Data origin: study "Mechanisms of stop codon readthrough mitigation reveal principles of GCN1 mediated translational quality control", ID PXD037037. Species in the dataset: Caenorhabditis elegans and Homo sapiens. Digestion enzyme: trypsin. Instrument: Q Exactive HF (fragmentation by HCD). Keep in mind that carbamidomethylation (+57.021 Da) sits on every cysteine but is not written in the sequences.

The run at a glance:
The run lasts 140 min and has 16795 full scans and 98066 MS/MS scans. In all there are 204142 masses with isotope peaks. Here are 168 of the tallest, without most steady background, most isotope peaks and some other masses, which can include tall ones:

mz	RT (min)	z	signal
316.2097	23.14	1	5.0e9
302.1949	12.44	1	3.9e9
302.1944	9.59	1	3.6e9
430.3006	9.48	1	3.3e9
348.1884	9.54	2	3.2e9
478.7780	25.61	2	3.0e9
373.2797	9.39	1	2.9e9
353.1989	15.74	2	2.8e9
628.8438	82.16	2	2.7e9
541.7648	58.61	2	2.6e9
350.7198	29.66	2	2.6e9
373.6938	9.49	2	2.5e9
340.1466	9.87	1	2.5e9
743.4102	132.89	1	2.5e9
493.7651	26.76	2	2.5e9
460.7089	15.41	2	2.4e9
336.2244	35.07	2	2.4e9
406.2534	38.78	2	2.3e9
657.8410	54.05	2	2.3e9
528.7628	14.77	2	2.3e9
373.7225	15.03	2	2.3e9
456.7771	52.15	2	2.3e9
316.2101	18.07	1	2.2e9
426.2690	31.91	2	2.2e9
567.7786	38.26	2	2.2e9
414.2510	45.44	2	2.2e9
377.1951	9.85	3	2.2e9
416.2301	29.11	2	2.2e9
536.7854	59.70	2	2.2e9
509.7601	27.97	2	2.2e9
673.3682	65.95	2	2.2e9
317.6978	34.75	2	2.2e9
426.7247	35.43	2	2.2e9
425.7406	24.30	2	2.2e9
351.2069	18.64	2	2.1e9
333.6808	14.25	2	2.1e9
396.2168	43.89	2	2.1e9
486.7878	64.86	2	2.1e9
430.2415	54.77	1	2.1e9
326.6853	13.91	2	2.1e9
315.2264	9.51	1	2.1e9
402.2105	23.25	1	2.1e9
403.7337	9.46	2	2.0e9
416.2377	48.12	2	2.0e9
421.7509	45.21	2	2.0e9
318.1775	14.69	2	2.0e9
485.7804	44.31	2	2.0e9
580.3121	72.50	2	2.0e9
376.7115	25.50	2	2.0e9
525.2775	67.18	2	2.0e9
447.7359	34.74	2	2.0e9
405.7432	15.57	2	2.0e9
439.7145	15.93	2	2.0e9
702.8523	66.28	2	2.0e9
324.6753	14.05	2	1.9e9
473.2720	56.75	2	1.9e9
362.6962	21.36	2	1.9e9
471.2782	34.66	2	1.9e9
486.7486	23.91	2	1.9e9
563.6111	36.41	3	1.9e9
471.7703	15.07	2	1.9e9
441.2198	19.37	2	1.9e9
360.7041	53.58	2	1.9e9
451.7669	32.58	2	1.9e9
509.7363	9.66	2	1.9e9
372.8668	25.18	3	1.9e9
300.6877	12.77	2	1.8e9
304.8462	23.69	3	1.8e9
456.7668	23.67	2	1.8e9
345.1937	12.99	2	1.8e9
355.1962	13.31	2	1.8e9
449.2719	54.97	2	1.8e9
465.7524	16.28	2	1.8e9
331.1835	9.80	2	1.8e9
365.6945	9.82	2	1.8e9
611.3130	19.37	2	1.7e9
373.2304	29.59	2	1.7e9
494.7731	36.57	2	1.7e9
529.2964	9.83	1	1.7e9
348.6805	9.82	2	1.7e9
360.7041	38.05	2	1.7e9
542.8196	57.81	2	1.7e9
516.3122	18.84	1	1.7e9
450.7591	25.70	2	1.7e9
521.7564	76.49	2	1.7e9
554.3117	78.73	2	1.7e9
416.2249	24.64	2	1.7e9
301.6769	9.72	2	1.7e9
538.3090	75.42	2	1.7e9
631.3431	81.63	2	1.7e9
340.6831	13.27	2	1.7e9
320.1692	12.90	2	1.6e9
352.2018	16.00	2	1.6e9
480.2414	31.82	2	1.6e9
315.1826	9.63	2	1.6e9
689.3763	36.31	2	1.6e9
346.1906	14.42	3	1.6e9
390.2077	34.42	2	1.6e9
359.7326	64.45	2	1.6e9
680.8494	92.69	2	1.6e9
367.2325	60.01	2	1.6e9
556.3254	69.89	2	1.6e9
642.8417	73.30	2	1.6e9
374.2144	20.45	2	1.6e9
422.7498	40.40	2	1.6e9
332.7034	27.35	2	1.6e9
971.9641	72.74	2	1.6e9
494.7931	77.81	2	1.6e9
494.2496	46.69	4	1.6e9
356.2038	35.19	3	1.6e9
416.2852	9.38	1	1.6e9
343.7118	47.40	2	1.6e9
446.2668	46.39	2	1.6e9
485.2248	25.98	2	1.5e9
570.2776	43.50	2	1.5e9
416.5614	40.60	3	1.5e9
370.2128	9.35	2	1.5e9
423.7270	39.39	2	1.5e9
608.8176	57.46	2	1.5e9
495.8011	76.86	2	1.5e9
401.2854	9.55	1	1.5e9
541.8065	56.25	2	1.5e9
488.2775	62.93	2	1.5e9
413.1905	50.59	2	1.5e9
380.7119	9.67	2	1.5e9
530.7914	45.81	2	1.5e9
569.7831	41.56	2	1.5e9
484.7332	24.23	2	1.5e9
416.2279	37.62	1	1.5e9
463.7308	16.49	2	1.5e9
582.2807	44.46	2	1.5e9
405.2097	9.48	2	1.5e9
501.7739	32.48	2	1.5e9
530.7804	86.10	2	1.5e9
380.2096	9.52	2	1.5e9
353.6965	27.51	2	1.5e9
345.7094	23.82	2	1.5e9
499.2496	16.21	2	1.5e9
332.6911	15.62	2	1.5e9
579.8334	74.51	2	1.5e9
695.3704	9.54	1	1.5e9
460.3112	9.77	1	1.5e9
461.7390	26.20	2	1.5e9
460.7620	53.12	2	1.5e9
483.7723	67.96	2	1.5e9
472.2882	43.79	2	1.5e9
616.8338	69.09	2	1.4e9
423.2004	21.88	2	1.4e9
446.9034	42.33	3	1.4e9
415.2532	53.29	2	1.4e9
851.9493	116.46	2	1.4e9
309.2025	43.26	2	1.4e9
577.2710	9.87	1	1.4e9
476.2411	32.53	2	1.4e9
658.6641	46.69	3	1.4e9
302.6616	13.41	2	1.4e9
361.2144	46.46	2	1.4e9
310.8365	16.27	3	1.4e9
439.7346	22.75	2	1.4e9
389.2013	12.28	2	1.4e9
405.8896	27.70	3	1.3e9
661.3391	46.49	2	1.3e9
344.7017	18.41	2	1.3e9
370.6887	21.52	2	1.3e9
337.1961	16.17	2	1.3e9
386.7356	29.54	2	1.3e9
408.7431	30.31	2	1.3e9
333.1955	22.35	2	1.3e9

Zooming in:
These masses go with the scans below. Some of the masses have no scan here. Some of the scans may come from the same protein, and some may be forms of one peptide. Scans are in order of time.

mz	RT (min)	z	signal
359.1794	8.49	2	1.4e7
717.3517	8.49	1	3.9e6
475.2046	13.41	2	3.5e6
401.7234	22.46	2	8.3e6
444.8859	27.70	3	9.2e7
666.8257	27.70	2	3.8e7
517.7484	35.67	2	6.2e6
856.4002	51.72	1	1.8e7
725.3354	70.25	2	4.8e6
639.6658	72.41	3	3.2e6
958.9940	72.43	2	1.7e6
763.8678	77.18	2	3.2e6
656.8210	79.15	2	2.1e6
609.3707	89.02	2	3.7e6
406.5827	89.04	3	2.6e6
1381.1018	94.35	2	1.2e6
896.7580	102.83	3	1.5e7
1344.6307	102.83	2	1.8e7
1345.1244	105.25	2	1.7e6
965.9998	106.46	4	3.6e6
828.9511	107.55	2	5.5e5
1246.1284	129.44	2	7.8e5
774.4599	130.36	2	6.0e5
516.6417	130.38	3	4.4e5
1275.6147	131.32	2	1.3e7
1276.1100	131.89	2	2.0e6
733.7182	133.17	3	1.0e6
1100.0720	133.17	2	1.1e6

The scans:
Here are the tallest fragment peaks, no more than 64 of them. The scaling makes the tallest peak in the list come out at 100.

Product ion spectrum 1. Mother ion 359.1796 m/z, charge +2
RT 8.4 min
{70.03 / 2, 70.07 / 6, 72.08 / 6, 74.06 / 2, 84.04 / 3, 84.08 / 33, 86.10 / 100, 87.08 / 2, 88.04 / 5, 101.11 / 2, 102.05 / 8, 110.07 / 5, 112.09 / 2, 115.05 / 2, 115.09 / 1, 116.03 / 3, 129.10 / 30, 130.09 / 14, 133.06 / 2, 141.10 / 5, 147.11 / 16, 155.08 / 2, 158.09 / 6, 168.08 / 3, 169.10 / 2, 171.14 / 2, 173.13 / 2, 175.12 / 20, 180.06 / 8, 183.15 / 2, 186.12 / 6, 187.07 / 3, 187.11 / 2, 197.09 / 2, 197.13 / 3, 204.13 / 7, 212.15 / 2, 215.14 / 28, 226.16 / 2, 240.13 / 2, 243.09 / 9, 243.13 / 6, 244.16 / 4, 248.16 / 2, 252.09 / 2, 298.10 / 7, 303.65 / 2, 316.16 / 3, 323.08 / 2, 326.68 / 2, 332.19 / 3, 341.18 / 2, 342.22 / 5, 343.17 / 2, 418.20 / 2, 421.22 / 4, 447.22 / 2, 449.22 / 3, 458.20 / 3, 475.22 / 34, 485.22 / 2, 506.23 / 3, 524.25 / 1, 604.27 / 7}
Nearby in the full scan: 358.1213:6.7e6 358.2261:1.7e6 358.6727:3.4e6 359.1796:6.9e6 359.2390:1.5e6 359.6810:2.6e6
Peaks accounted for: 175.12 [y1], 418.20 [y4], 475.22 [y5], 604.27 [y6], 243.13 [b2], 158.09 [y1-NH3], 343.17 [y3-H2O], 458.20 [y5-NH3], 215.14 [a2], 115.05 [GG internal], 187.07 [EG internal], 84.04 [E-H2O immonium], 86.10 [L/I immonium], 102.05 [E immonium], 112.09 [R-NH3 immonium]
Proposed peptide: LEGGGER - 95%
From: Histone H1.10 (H1-10, Q92522, Homo sapiens)

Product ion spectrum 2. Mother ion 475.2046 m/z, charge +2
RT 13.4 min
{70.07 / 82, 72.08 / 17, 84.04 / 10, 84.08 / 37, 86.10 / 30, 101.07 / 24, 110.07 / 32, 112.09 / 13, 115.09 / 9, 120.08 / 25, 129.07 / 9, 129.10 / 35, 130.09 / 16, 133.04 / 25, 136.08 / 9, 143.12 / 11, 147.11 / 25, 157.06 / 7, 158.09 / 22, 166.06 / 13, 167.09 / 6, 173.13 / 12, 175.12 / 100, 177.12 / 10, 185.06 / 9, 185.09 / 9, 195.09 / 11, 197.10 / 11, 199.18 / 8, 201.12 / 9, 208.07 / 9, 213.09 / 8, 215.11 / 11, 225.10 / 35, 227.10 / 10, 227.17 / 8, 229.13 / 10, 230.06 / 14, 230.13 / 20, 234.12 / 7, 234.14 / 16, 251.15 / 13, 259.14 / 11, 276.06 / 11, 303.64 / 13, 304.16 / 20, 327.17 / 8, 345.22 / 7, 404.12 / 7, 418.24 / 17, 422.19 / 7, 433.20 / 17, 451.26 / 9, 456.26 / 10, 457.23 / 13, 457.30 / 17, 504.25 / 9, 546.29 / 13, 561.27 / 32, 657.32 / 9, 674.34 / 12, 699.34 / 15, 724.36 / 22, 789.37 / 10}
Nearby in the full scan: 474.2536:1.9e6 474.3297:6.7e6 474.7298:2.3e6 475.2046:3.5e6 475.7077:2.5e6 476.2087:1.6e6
Peaks accounted for: 175.12 [y1], 304.16 [y2], 433.20 [y3], 546.29 [y4], 674.34 [y5], 789.37 [y6], 276.06 [b2], 404.12 [b3], 158.09 [y1-NH3], 657.32 [y5-NH3], 133.04 [a1], 84.04 [E-H2O immonium], 86.10 [L/I immonium], 101.07 [Q immonium], 112.09 [R-NH3 immonium]
Proposed peptide: CDQLEER - 99%
From: LINE-1 retrotransposable element ORF1 protein (L1RE1, Q9UN81, Homo sapiens)

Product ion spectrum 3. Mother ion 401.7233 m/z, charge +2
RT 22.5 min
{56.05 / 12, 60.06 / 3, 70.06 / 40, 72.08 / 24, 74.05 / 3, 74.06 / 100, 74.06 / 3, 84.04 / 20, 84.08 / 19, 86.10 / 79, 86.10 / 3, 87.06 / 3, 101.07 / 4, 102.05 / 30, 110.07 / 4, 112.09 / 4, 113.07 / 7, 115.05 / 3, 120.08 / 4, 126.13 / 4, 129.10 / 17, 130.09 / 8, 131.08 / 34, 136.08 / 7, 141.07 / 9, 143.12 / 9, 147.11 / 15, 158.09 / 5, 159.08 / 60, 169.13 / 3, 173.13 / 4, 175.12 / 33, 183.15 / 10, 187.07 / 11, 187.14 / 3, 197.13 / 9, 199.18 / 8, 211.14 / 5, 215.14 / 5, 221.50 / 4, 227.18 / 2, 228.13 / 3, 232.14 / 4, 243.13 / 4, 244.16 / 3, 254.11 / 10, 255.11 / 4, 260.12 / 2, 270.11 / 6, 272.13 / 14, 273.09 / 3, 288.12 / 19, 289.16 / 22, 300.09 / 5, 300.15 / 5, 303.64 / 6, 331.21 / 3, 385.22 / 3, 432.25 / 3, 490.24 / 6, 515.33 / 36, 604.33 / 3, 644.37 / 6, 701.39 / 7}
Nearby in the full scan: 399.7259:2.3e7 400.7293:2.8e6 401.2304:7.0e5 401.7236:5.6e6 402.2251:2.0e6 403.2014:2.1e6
Peaks accounted for: 175.12 [y1], 289.16 [y2], 515.33 [y4], 644.37 [y5], 701.39 [y6], 159.08 [b2], 288.12 [b3], 158.09 [y1-NH3], 272.13 [y2-NH3], 385.22 [y3-NH3], 141.07 [b2-H2O], 270.11 [b3-H2O], 74.06 [a1], 131.08 [a2], 260.12 [a3], 187.07 [GE internal], 199.18 [LI-CO internal], 215.14 [EL-CO internal], 227.18 [LI internal], 228.13 [IN internal], 243.13 [EL internal], 300.15 [GEL internal], 84.04 [E-H2O immonium], 86.10 [L/I immonium], 87.06 [N immonium], 102.05 [E immonium], 112.09 [R-NH3 immonium]
Proposed peptide: TGELINR - 98%
From: ATP-binding cassette sub-family B member 10, mitochondrial (ABCB10, Q9NRK6, Homo sapiens)

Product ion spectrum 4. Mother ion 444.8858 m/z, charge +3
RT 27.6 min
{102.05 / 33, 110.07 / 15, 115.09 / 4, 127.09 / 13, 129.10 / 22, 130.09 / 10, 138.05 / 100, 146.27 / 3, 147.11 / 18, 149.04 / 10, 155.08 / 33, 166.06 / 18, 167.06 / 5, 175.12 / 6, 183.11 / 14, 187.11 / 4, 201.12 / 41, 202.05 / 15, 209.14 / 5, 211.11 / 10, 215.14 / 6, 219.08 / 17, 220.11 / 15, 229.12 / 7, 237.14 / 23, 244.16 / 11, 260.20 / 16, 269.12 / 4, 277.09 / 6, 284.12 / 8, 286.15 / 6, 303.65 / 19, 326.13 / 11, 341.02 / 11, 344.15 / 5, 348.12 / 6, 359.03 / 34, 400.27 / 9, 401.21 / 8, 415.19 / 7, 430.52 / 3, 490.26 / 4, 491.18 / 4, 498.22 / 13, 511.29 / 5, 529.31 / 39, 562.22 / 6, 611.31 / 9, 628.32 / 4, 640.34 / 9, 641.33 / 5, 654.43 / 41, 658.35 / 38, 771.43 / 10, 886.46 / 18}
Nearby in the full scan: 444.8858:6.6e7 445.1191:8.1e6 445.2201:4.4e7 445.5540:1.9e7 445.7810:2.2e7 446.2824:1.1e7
Peaks accounted for: 147.11 [y1], 244.16 [y2], 400.27 [y3], 529.31 [y4], 658.35 [y5], 771.43 [y6], 886.46 [y7], 219.08 [b2], 348.12 [b3], 562.22 [b5], 129.10 [y1-H2O], 130.09 [y1-NH3], 511.29 [y4-H2O], 640.34 [y5-H2O], 155.08 [b2-CH4SO], 284.12 [b3-CH4SO], 498.22 [b5-CH4SO], 611.31 [b6-CH4SO], 415.19 [EER internal], 491.18 [M(+15.99)EVD internal], 102.05 [E immonium]
Proposed peptide: AM(+15.99)EVDIEERPK - 99%
From: Nucleolar protein 16 (NOP16, Q9Y3C1, Homo sapiens)

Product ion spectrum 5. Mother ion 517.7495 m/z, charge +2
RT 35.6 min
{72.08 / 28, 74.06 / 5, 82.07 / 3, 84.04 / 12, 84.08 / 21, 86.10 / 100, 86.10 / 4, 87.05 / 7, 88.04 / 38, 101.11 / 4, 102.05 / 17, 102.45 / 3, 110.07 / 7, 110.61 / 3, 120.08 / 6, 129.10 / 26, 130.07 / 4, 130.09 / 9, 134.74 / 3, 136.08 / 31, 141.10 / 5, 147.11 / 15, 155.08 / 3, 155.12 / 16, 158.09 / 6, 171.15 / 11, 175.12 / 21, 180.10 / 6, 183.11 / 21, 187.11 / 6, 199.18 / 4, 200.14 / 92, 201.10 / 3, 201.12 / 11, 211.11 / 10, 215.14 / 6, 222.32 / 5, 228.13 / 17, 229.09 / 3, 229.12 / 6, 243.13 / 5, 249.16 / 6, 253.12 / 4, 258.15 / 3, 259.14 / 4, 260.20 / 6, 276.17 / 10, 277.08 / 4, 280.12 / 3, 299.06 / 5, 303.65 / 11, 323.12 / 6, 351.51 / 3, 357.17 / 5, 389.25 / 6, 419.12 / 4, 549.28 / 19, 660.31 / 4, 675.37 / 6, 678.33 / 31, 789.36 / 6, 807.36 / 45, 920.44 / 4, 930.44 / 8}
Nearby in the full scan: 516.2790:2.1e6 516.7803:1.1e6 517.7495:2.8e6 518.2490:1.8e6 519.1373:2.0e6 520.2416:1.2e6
Peaks accounted for: 175.12 [y1], 276.17 [y2], 389.25 [y3], 549.28 [y4], 678.33 [y5], 807.36 [y6], 228.13 [b2], 357.17 [b3], 158.09 [y1-NH3], 259.14 [y2-NH3], 660.31 [y5-H2O], 789.36 [y6-H2O], 211.11 [b2-NH3], 87.05 [a1], 200.14 [a2], 215.14 [IT internal], 243.13 [LE internal], 419.12 [EEC internal], 74.06 [T immonium], 84.04 [E-H2O immonium], 86.10 [L/I immonium], 102.05 [E immonium]
Proposed peptide: NLEECITR - 99%
From: LINE-1 retrotransposable element ORF1 protein (L1RE1, Q9UN81, Homo sapiens)

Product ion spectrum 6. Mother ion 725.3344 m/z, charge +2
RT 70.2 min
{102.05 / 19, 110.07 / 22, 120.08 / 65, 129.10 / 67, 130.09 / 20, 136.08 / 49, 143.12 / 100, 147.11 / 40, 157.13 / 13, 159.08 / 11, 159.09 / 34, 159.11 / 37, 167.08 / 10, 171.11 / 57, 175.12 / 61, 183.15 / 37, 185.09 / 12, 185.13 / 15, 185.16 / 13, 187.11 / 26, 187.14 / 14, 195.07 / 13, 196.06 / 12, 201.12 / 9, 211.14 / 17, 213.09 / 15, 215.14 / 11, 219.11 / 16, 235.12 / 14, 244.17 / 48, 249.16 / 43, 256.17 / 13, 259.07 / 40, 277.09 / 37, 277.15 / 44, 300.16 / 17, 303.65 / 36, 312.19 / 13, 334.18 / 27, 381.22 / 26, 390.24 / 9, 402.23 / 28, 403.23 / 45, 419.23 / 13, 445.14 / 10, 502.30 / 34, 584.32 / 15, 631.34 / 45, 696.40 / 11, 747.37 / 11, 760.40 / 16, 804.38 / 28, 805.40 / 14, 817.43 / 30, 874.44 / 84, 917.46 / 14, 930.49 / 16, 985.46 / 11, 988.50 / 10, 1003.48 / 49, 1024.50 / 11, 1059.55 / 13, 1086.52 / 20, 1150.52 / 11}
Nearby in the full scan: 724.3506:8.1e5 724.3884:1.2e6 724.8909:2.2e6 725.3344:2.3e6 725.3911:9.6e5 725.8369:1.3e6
Peaks accounted for: 175.12 [y1], 403.23 [y3], 502.30 [y4], 631.34 [y5], 874.44 [y7], 1003.48 [y8], 1150.52 [y9], 171.11 [b2], 300.16 [b3], 1086.52 [y9-CH4SO], 143.12 [a2], 102.05 [E immonium], 159.09 [W immonium]
Proposed peptide: GLEM(+15.99)EGWEVVER - 99%
From: DnaJ homolog subfamily C member 11 (DNAJC11, Q9NVH1, Homo sapiens)

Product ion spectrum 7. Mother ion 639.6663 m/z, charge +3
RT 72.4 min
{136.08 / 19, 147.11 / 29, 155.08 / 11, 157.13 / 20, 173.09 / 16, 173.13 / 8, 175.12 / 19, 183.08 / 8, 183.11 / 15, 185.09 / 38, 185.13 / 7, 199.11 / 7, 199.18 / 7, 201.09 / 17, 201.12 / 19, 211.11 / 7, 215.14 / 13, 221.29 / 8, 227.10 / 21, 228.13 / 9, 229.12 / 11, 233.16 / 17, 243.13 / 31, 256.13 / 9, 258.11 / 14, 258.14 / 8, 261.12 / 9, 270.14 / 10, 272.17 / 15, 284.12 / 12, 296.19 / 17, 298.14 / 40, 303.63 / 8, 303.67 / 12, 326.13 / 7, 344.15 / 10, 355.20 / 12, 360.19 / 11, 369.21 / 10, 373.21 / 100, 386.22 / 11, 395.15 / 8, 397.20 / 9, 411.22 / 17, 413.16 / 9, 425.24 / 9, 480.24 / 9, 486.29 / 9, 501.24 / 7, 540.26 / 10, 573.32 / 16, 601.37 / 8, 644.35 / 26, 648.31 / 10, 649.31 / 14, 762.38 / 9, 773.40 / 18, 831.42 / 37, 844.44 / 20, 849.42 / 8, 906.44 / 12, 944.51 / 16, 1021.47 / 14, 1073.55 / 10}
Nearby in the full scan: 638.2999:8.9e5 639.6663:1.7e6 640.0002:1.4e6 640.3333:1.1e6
Peaks accounted for: 147.11 [y1], 373.21 [y3], 486.29 [y4], 573.32 [y5], 644.35 [y6], 773.40 [y7], 844.44 [y8], 601.37 [b5], 831.42 [b7], 944.51 [b8], 1073.55 [b9], 258.14 [y2-H2O], 355.20 [y3-H2O], 344.15 [LN(+0.98)D internal], 360.19 [PYV internal], 369.21 [ASLP internal], 136.08 [Y immonium]
Proposed peptide: KPYVLN(+0.98)DLEAEASLPEK - 95%
From: Nucleolar protein 16 (NOP16, Q9Y3C1, Homo sapiens)

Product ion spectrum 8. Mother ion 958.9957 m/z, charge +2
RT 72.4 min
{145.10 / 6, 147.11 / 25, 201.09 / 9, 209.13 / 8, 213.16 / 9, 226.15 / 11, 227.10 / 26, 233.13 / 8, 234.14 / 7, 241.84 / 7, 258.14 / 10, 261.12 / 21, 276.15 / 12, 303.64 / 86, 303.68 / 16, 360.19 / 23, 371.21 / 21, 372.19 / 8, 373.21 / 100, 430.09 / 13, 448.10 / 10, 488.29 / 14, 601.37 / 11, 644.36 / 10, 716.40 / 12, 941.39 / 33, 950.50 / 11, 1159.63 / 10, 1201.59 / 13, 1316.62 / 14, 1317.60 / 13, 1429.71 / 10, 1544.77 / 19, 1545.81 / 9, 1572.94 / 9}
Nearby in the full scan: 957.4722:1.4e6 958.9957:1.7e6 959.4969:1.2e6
Same neutral mass as scan 7, at another charge and at about the same time. Recurring here: scan 7's b5, y1, y3 and y6.
Peaks accounted for: 147.11 [y1], 276.15 [y2], 373.21 [y3], 644.36 [y6], 1201.59 [y11], 1316.62 [y12], 1429.71 [y13], 226.15 [b2], 488.29 [b4], 601.37 [b5], 716.40 [b6], 1544.77 [b14], 258.14 [y2-H2O], 209.13 [b2-NH3], 371.21 [b3-H2O], 372.19 [b3-NH3], 201.09 [EA internal], 213.16 [VL internal], 227.10 [PE internal], 233.13 [PY-CO internal], 261.12 [PY internal], 360.19 [PYV internal]
Proposed peptide: KPYVLN(+0.98)DLEAEASLPEK - 99%
From: Nucleolar protein 16 (NOP16, Q9Y3C1, Homo sapiens)

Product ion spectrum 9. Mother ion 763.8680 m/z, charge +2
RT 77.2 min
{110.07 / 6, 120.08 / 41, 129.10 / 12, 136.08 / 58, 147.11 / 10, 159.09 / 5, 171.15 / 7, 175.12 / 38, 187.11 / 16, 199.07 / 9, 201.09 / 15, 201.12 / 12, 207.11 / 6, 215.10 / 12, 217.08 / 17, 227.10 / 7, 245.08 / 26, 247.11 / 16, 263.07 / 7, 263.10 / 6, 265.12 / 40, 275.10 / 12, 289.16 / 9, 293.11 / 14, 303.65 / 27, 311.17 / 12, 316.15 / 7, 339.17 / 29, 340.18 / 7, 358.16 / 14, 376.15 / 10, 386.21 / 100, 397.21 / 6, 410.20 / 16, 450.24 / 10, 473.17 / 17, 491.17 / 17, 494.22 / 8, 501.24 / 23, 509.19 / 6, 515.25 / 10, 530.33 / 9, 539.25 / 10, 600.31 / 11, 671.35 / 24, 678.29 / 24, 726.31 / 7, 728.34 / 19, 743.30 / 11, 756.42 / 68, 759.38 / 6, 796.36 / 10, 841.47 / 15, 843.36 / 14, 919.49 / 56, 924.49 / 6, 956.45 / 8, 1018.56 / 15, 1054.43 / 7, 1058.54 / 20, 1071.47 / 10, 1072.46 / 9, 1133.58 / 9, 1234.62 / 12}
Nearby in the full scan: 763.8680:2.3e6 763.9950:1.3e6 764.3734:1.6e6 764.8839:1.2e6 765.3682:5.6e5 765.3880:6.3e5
Peaks accounted for: 175.12 [y1], 530.33 [y4], 756.42 [y6], 919.49 [y7], 1018.56 [y8], 1133.58 [y9], 1234.62 [y10], 293.11 [b2], 509.19 [b4], 275.10 [b2-H2O], 376.15 [b3-H2O], 491.17 [b4-H2O], 265.12 [a2], 316.15 [TDV internal], 340.18 [PEI internal], 136.08 [Y immonium]
Proposed peptide: EYTDVYPEIIER - 90%
From: Melanoma-associated antigen D1 (MAGED1, Q9Y5V3, Homo sapiens) (or a close relative)

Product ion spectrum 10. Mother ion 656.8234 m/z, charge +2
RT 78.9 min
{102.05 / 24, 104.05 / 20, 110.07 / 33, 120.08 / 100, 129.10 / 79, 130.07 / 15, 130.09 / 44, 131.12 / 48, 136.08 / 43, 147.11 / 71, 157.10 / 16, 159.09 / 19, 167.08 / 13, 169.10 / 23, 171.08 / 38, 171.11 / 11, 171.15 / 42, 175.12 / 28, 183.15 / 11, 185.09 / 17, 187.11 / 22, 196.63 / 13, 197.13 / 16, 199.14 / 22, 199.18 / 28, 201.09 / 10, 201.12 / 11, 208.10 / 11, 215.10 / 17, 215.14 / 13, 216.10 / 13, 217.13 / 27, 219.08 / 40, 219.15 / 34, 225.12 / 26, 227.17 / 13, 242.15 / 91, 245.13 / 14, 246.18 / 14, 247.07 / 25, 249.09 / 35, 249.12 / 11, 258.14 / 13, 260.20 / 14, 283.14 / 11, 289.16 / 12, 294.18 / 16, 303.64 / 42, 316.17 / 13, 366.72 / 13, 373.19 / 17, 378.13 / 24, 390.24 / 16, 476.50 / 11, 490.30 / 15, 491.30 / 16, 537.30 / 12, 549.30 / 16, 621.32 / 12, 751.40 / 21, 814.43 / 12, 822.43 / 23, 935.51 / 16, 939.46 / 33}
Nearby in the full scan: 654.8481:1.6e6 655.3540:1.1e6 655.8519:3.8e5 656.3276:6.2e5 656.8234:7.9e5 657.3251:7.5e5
Peaks accounted for: 147.11 [y1], 246.18 [y2], 390.24 [y4], 537.30 [y5], 751.40 [y7], 822.43 [y8], 935.51 [y9], 249.09 [b2], 378.13 [b3], 129.10 [y1-H2O], 130.09 [y1-NH3], 185.09 [b2-CH4SO], 102.05 [E immonium], 104.05 [M immonium], 120.08 [F immonium]
Proposed peptide: M(+15.99)TELADVFSGVK - 99%
From: WASH complex subunit 5 (WASHC5, Q12768, Homo sapiens)

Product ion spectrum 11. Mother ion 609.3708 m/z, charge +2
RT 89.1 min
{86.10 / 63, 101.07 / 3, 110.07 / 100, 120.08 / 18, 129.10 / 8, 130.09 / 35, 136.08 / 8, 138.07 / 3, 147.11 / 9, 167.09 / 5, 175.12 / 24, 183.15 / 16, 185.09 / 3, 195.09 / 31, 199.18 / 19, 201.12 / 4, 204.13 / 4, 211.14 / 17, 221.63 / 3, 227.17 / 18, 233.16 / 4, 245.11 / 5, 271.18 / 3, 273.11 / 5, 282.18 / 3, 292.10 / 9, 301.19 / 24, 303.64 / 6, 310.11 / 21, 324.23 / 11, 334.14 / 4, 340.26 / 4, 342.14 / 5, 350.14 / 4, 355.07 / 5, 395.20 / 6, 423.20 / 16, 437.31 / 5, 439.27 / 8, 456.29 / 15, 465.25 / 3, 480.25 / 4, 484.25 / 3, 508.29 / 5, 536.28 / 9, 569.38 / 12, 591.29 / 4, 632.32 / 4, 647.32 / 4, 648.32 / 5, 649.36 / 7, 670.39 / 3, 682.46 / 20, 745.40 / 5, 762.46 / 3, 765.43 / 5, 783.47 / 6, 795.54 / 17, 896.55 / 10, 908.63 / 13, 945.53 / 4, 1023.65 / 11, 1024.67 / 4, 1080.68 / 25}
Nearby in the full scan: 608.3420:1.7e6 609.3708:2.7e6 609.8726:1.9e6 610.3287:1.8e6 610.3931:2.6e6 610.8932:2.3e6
Peaks accounted for: 175.12 [y1], 456.29 [y4], 569.38 [y5], 682.46 [y6], 795.54 [y7], 908.63 [y8], 1023.65 [y9], 1080.68 [y10], 195.09 [b2], 310.11 [b3], 423.20 [b4], 536.28 [b5], 649.36 [b6], 762.46 [b7], 271.18 [y2-NH3], 439.27 [y4-NH3], 292.10 [b3-H2O], 167.09 [a2], 395.20 [a4], 508.29 [a5], 183.15 [LP-CO internal], 199.18 [LL-CO internal], 211.14 [LP internal], 227.17 [LL internal], 324.23 [LLP internal], 340.26 [LLL internal], 437.31 [LLLP internal], 86.10 [L/I immonium], 110.07 [H immonium]
Proposed peptide: HGDLLLLPALR - 99%
From: Beta-1,3-galactosyltransferase 6 (B3GALT6, Q96L58, Homo sapiens)

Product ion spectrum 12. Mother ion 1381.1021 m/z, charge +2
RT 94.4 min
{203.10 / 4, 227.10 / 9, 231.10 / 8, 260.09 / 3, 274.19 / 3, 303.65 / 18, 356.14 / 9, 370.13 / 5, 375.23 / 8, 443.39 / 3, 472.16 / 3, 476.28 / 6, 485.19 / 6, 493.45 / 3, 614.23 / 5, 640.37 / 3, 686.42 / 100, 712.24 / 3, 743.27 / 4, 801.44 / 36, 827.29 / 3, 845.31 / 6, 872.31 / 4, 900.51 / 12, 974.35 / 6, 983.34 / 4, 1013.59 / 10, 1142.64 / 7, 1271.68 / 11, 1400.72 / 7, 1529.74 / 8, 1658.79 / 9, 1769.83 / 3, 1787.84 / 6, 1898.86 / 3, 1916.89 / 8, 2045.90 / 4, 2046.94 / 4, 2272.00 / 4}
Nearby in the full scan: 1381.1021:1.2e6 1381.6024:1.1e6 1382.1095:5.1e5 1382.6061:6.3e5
Peaks accounted for: 274.19 [y2], 375.23 [y3], 476.28 [y4], 686.42 [y6], 801.44 [y7], 900.51 [y8], 1013.59 [y9], 1142.64 [y10], 1271.68 [y11], 1400.72 [y12], 1529.74 [y13], 1658.79 [y14], 1787.84 [y15], 1916.89 [y16], 2045.90 [y17], 2272.00 [y19], 231.10 [b2], 845.31 [b8], 974.35 [b9], 1769.83 [y15-H2O], 1898.86 [y16-H2O], 472.16 [b5-H2O], 827.29 [b8-H2O], 203.10 [a2], 227.10 [PE internal], 260.09 [SGD internal], 356.14 [PEE internal], 485.19 [PEEE internal], 614.23 [PEEEE internal], 743.27 [PEEEEE internal]
Proposed peptide: TESGDPEEEEEEEEELVDPLTTVR - 99%
From: Cytochrome b-c1 complex subunit 6, mitochondrial (UQCRH, P07919, Homo sapiens) (or a close relative)

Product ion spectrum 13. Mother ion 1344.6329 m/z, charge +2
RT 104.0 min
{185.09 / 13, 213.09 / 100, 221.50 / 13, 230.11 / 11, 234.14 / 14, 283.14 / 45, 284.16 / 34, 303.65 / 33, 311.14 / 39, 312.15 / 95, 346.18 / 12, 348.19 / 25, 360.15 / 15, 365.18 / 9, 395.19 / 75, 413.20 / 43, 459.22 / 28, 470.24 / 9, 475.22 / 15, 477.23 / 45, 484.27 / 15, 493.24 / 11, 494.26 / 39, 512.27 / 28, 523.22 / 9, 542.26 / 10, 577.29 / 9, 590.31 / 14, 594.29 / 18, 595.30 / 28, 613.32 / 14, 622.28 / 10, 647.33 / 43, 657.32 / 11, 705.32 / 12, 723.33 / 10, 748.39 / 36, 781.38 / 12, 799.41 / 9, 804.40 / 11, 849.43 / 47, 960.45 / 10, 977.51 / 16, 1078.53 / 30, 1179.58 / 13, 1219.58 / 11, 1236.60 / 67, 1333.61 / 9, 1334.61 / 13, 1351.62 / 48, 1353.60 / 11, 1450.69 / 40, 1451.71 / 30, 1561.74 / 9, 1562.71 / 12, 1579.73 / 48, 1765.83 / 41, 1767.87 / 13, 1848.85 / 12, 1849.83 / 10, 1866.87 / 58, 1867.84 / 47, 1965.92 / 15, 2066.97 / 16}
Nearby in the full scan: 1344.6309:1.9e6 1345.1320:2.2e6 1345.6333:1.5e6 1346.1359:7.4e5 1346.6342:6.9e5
Peaks accounted for: 234.14 [y2], 348.19 [y3], 477.23 [y4], 590.31 [y5], 647.33 [y6], 748.39 [y7], 849.43 [y8], 1078.53 [y10], 1179.58 [y11], 1236.60 [y12], 1351.62 [y13], 1450.69 [y14], 1579.73 [y15], 1765.83 [y16], 1866.87 [y17], 1965.92 [y18], 2066.97 [y19], 311.14 [b2], 523.22 [b4], 622.28 [b5], 723.33 [b6], 459.22 [y4-H2O], 960.45 [y9-NH3], 1219.58 [y12-NH3], 1333.61 [y13-H2O], 1334.61 [y13-NH3], 1561.74 [y15-H2O], 1562.71 [y15-NH3], 1848.85 [y17-H2O], 1849.83 [y17-NH3], 705.32 [b6-H2O], 804.40 [b7-H2O], 283.14 [a2], 594.29 [a5], 185.09 [PD-CO internal], 213.09 [PD internal], 230.11 [TQ internal], 312.15 [PDV internal], 360.15 [FPD internal], 413.20 [PDVT internal], 512.27 [PDVTV internal]
Proposed peptide: YFPDVTVTWEVDGTTQTTGIENSK - 99%

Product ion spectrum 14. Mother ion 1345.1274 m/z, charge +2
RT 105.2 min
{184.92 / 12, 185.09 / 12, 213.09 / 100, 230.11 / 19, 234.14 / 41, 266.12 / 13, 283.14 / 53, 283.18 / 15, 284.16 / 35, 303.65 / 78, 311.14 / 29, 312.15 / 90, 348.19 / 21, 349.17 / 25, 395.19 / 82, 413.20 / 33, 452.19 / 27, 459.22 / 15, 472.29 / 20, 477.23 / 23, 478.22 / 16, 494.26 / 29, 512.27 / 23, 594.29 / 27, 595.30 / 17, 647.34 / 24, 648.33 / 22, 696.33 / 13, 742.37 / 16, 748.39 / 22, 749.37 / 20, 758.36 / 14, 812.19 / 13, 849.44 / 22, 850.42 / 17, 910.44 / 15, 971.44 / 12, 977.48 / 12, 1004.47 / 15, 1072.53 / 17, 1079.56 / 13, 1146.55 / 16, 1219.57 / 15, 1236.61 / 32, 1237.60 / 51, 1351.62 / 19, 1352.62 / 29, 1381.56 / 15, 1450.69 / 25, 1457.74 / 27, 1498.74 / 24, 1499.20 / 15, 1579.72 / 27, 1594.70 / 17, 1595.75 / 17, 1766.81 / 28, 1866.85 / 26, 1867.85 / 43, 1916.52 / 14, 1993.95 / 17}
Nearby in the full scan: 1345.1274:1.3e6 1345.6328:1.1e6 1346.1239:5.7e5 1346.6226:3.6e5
Peaks accounted for: 234.14 [y2], 348.19 [y3], 477.23 [y4], 647.34 [y6], 748.39 [y7], 849.44 [y8], 1237.60 [y12], 1352.62 [y13], 1766.81 [y16], 1867.85 [y17], 311.14 [b2], 459.22 [y4-H2O], 1219.57 [y12-H2O], 283.14 [a2], 413.20 [PDVT internal], 512.27 [PDVTV internal]
Proposed peptide: YFPDVTVTWEVDGTTQ(+0.98)TTGIENSK - 35%; else YFPDVTVTWEVDGTTQTTGIEN(+0.98)SK - 25%; else anything else - 40%

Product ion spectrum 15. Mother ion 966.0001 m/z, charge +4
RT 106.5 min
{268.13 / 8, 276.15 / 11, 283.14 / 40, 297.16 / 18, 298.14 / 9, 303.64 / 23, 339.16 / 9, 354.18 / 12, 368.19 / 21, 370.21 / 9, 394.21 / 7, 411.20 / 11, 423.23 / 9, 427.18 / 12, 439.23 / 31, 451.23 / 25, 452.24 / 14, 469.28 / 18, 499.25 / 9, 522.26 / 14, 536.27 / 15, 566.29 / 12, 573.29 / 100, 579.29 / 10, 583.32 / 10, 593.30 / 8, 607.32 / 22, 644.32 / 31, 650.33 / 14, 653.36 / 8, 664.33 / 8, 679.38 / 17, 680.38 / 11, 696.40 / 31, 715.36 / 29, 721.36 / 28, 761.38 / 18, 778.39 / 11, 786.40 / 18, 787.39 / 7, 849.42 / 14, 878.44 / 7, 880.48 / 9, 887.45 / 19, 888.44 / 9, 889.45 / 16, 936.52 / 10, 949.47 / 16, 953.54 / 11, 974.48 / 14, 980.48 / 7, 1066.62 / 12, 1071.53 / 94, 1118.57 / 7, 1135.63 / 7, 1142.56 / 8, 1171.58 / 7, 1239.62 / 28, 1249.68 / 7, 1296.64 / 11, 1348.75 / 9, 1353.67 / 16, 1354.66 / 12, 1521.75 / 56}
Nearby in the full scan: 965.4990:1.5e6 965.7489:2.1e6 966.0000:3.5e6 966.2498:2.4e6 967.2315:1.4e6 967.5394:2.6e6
Peaks accounted for: 522.26 [y4], 1353.67 [y23++], 583.32 [b6], 696.40 [b7], 680.38 [y12-H2O++], 423.23 [b4-H2O], 566.29 [b6-NH3], 679.38 [b7-NH3]
Proposed peptide: VNINAALVEDIINLEEVNEEMKSVIEALKDNFNK picked at isotope +3 - 50%; else anything else - 50%
From: Ribosome-recycling factor, mitochondrial (MRRF, Q96E11, Homo sapiens), if the peptide is right

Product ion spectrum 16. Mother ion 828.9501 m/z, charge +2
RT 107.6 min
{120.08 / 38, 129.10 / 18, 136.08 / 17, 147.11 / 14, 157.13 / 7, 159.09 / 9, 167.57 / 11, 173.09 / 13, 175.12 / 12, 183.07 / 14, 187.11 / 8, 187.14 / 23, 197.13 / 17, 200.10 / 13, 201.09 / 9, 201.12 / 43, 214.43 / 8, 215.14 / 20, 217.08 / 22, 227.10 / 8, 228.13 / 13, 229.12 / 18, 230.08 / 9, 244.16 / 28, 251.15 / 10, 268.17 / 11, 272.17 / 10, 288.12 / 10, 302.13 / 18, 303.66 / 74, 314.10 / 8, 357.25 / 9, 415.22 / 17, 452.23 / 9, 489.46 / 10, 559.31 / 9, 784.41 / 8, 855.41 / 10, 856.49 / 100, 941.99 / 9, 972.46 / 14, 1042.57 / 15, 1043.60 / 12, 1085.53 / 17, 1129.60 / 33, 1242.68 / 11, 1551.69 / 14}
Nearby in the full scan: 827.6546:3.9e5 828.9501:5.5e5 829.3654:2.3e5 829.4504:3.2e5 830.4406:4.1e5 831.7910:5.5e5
Peaks accounted for: 175.12 [y1], 272.17 [y2], 559.31 [y5], 856.49 [y8], 1042.57 [y9], 1129.60 [y10], 1242.68 [y11], 215.14 [b2], 415.22 [b4], 197.13 [b2-H2O], 268.17 [b3-H2O], 187.14 [a2], 302.13 [TAE internal], 159.09 [W immonium]
Proposed peptide: ITAELSWPSILSSPR - 99%
From: Transmembrane protein 131 (TMEM131, Q92545, Homo sapiens)

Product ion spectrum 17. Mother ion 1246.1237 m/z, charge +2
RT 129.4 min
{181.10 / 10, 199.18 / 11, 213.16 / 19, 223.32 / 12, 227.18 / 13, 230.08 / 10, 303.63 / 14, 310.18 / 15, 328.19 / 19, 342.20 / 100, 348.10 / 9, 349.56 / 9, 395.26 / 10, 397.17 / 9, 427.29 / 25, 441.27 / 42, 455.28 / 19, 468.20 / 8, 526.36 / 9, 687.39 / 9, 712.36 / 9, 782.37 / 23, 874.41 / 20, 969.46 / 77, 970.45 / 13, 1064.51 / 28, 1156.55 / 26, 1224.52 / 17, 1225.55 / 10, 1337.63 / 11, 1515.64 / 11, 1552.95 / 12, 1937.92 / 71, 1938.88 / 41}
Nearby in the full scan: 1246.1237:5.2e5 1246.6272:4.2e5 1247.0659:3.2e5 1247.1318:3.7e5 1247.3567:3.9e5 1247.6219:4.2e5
Peaks accounted for: no ion series assigned
Proposed peptide: no confident match

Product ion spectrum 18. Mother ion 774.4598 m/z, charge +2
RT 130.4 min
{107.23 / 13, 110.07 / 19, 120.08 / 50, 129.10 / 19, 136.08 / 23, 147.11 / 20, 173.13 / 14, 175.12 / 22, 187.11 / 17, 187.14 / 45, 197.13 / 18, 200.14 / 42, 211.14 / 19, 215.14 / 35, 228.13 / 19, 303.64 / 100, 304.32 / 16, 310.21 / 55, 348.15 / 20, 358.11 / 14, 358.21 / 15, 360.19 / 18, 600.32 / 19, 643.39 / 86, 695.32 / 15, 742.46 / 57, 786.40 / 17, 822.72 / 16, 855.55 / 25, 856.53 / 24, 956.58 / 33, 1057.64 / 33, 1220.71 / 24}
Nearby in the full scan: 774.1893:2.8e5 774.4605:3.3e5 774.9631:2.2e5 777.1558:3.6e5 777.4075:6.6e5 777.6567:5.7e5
Peaks accounted for: 175.12 [y1], 360.19 [y3], 643.39 [y6], 742.46 [y7], 855.55 [y8], 956.58 [y9], 1057.64 [y10], 1220.71 [y11], 215.14 [b2], 197.13 [b2-H2O], 310.21 [b3-H2O], 187.14 [a2], 200.14 [LN-CO internal], 228.13 [LN internal], 136.08 [Y immonium]
Proposed peptide: LTIYTTLVGLLNAR - 99%
From: Nuclear cap-binding protein subunit 1 (NCBP1, Q09161, Homo sapiens)

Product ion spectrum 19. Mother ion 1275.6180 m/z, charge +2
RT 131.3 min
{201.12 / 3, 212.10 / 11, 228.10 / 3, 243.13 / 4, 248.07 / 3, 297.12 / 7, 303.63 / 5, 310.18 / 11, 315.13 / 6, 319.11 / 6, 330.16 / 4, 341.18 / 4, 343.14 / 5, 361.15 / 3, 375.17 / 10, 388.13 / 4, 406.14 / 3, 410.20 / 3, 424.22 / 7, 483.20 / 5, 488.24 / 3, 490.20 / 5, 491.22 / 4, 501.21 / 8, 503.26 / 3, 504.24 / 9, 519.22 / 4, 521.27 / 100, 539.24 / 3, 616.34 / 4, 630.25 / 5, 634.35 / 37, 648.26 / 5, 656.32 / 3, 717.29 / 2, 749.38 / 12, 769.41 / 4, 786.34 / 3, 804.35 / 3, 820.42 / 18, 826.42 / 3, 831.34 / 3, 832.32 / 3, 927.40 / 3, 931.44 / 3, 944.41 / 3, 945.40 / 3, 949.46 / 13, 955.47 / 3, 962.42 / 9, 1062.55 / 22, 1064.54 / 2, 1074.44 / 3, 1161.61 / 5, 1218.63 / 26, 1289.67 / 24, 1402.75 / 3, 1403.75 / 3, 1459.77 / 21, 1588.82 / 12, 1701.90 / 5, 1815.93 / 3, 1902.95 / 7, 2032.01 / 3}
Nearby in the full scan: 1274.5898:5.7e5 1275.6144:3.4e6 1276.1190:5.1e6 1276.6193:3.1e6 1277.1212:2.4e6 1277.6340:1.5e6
Peaks accounted for: 310.18 [y2], 424.22 [y3], 521.27 [y4], 634.35 [y5], 749.38 [y6], 820.42 [y7], 949.46 [y8], 1062.55 [y9], 1161.61 [y10], 1218.63 [y11], 1289.67 [y12], 1402.75 [y13], 1459.77 [y14], 1588.82 [y15], 1701.90 [y16], 1815.93 [y17], 1902.95 [y18], 2032.01 [y19], 319.11 [b3], 406.14 [b4], 519.22 [b5], 648.26 [b6], 962.42 [b9], 503.26 [y4-H2O], 504.24 [y4-NH3], 931.44 [y8-H2O], 1064.54 [y20-NH3++], 388.13 [b4-H2O], 501.21 [b5-H2O], 630.25 [b6-H2O], 717.29 [b7-H2O], 831.34 [b8-H2O], 832.32 [b8-NH3], 944.41 [b9-H2O], 945.40 [b9-NH3], 1074.44 [b10-NH3], 201.12 [SL internal], 212.10 [PN internal], 243.13 [LE internal], 248.07 [CS internal], 330.16 [SLE internal], 343.14 [CSL-H2O internal], 361.15 [CSL internal], 375.17 [PNY internal], 490.20 [CSLE internal], 1403.75 [y13 iso1]
Proposed peptide: SACSLESNLEGLAGVLEADLPNYK - 99%
From: Nuclear cap-binding protein subunit 1 (NCBP1, Q09161, Homo sapiens)

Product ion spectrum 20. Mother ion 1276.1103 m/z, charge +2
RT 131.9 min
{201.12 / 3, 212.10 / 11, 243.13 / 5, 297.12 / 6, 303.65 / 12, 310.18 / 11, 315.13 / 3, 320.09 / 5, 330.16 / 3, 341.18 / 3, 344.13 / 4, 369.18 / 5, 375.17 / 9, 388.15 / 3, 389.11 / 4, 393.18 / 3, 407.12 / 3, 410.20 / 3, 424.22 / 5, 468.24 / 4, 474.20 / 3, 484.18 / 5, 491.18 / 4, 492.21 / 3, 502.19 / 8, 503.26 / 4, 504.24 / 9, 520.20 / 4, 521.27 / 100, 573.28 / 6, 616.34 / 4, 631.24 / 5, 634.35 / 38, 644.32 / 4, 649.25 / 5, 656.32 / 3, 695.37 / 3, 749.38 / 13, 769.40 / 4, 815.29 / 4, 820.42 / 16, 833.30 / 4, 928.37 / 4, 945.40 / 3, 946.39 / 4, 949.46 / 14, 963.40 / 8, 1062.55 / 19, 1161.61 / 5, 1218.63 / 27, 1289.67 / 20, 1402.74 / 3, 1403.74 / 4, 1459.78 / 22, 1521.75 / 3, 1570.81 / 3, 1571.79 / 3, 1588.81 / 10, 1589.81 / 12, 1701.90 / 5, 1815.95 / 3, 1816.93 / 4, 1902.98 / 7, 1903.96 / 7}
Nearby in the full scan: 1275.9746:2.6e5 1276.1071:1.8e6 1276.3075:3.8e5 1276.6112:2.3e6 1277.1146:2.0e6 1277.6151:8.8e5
Peaks accounted for: no ion series assigned
Proposed peptide: no peptide assigned

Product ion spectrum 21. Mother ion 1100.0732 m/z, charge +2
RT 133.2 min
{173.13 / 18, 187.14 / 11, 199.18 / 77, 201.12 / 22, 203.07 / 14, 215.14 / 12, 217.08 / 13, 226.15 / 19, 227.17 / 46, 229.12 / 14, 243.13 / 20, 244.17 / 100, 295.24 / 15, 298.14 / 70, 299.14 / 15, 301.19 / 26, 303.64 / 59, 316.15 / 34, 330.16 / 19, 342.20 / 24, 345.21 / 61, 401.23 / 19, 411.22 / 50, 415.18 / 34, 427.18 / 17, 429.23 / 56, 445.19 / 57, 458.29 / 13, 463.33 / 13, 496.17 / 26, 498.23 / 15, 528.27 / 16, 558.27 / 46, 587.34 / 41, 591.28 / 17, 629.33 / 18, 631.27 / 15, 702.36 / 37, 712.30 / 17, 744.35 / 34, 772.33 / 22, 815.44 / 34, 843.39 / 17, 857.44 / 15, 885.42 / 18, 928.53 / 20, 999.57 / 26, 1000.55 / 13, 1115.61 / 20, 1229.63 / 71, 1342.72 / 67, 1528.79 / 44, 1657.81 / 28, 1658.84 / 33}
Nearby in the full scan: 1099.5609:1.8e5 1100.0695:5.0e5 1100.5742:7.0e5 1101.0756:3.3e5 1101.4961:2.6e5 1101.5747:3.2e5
Peaks accounted for: 244.17 [y2], 345.21 [y3], 458.29 [y4], 587.34 [y5], 702.36 [y6], 815.44 [y7], 928.53 [y8], 999.57 [y9], 1229.63 [y11], 1342.72 [y12], 1528.79 [y13], 1657.81 [y14], 227.17 [b2], 342.20 [b3], 429.23 [b4], 857.44 [b7], 226.15 [y2-H2O], 411.22 [b4-H2O], 199.18 [a2], 173.13 [SL-CO internal], 187.14 [IT-CO internal], 201.12 [SL internal], 203.07 [DS internal], 215.14 [IT internal], 229.12 [ID internal], 243.13 [LE internal], 298.14 [IDS-H2O internal], 316.15 [IDS internal], 330.16 [SLE internal], 415.18 [LDDA internal], 445.19 [DSLE internal]
Proposed peptide: IIDSLEWLDDAIIDEITPK - 99%
From: Fatty acyl-CoA reductase 2 (FAR2, Q96K12, Homo sapiens)

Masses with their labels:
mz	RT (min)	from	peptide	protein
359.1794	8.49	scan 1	LEGGGER	H1-10
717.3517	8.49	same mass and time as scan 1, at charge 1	LEGGGER	H1-10
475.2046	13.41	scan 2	CDQLEER	L1RE1
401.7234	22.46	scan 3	TGELINR	ABCB10
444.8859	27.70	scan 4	AM(+15.99)EVDIEERPK	NOP16
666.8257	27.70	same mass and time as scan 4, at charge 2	AM(+15.99)EVDIEERPK	NOP16
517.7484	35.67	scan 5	NLEECITR	L1RE1
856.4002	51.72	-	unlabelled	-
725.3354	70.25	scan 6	GLEM(+15.99)EGWEVVER	DNAJC11
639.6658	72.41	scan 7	KPYVLN(+0.98)DLEAEASLPEK	NOP16
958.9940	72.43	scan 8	KPYVLN(+0.98)DLEAEASLPEK	NOP16
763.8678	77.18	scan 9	EYTDVYPEIIER	MAGED1 (or a close relative)
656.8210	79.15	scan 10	M(+15.99)TELADVFSGVK	WASHC5
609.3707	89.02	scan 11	HGDLLLLPALR	B3GALT6
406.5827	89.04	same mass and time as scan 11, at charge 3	HGDLLLLPALR	B3GALT6
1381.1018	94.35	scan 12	TESGDPEEEEEEEEELVDPLTTVR	UQCRH (or a close relative)
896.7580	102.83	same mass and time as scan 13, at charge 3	YFPDVTVTWEVDGTTQTTGIENSK	-
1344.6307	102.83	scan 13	YFPDVTVTWEVDGTTQTTGIENSK	-
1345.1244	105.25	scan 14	YFPDVTVTWEVDGTTQ(+0.98)TTGIENSK (only a guess)	-
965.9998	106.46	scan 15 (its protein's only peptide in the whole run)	VNINAALVEDIINLEEVNEEMKSVIEALKDNFNK picked at isotope +3 (uncertain)	MRRF, if the peptide is right (rests on one peptide)
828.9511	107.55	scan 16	ITAELSWPSILSSPR	TMEM131
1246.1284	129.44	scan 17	unlabelled	-
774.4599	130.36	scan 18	LTIYTTLVGLLNAR	NCBP1
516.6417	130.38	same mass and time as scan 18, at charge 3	LTIYTTLVGLLNAR	NCBP1
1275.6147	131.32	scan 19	SACSLESNLEGLAGVLEADLPNYK	NCBP1
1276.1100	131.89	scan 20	unlabelled	-
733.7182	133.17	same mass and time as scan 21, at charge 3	IIDSLEWLDDAIIDEITPK	FAR2
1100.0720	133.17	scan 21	IIDSLEWLDDAIIDEITPK	FAR2

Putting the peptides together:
- Scans 2 and 5: 2 peptides of LINE-1 retrotransposable element ORF1 protein (L1RE1, Q9UN81, Homo sapiens). These scans cover residues 72-79 and 111-117 of its 338 residues.
- Scans 4, 7 and 8: 2 peptides of Nucleolar protein 16 (NOP16, Q9Y3C1, Homo sapiens). These scans cover residues 75-85 and 90-106 of its 178 residues.
- Scans 18 and 19: 2 peptides of Nuclear cap-binding protein subunit 1 (NCBP1, Q09161, Homo sapiens). These scans cover residues 42-65 and 83-96 of its 790 residues.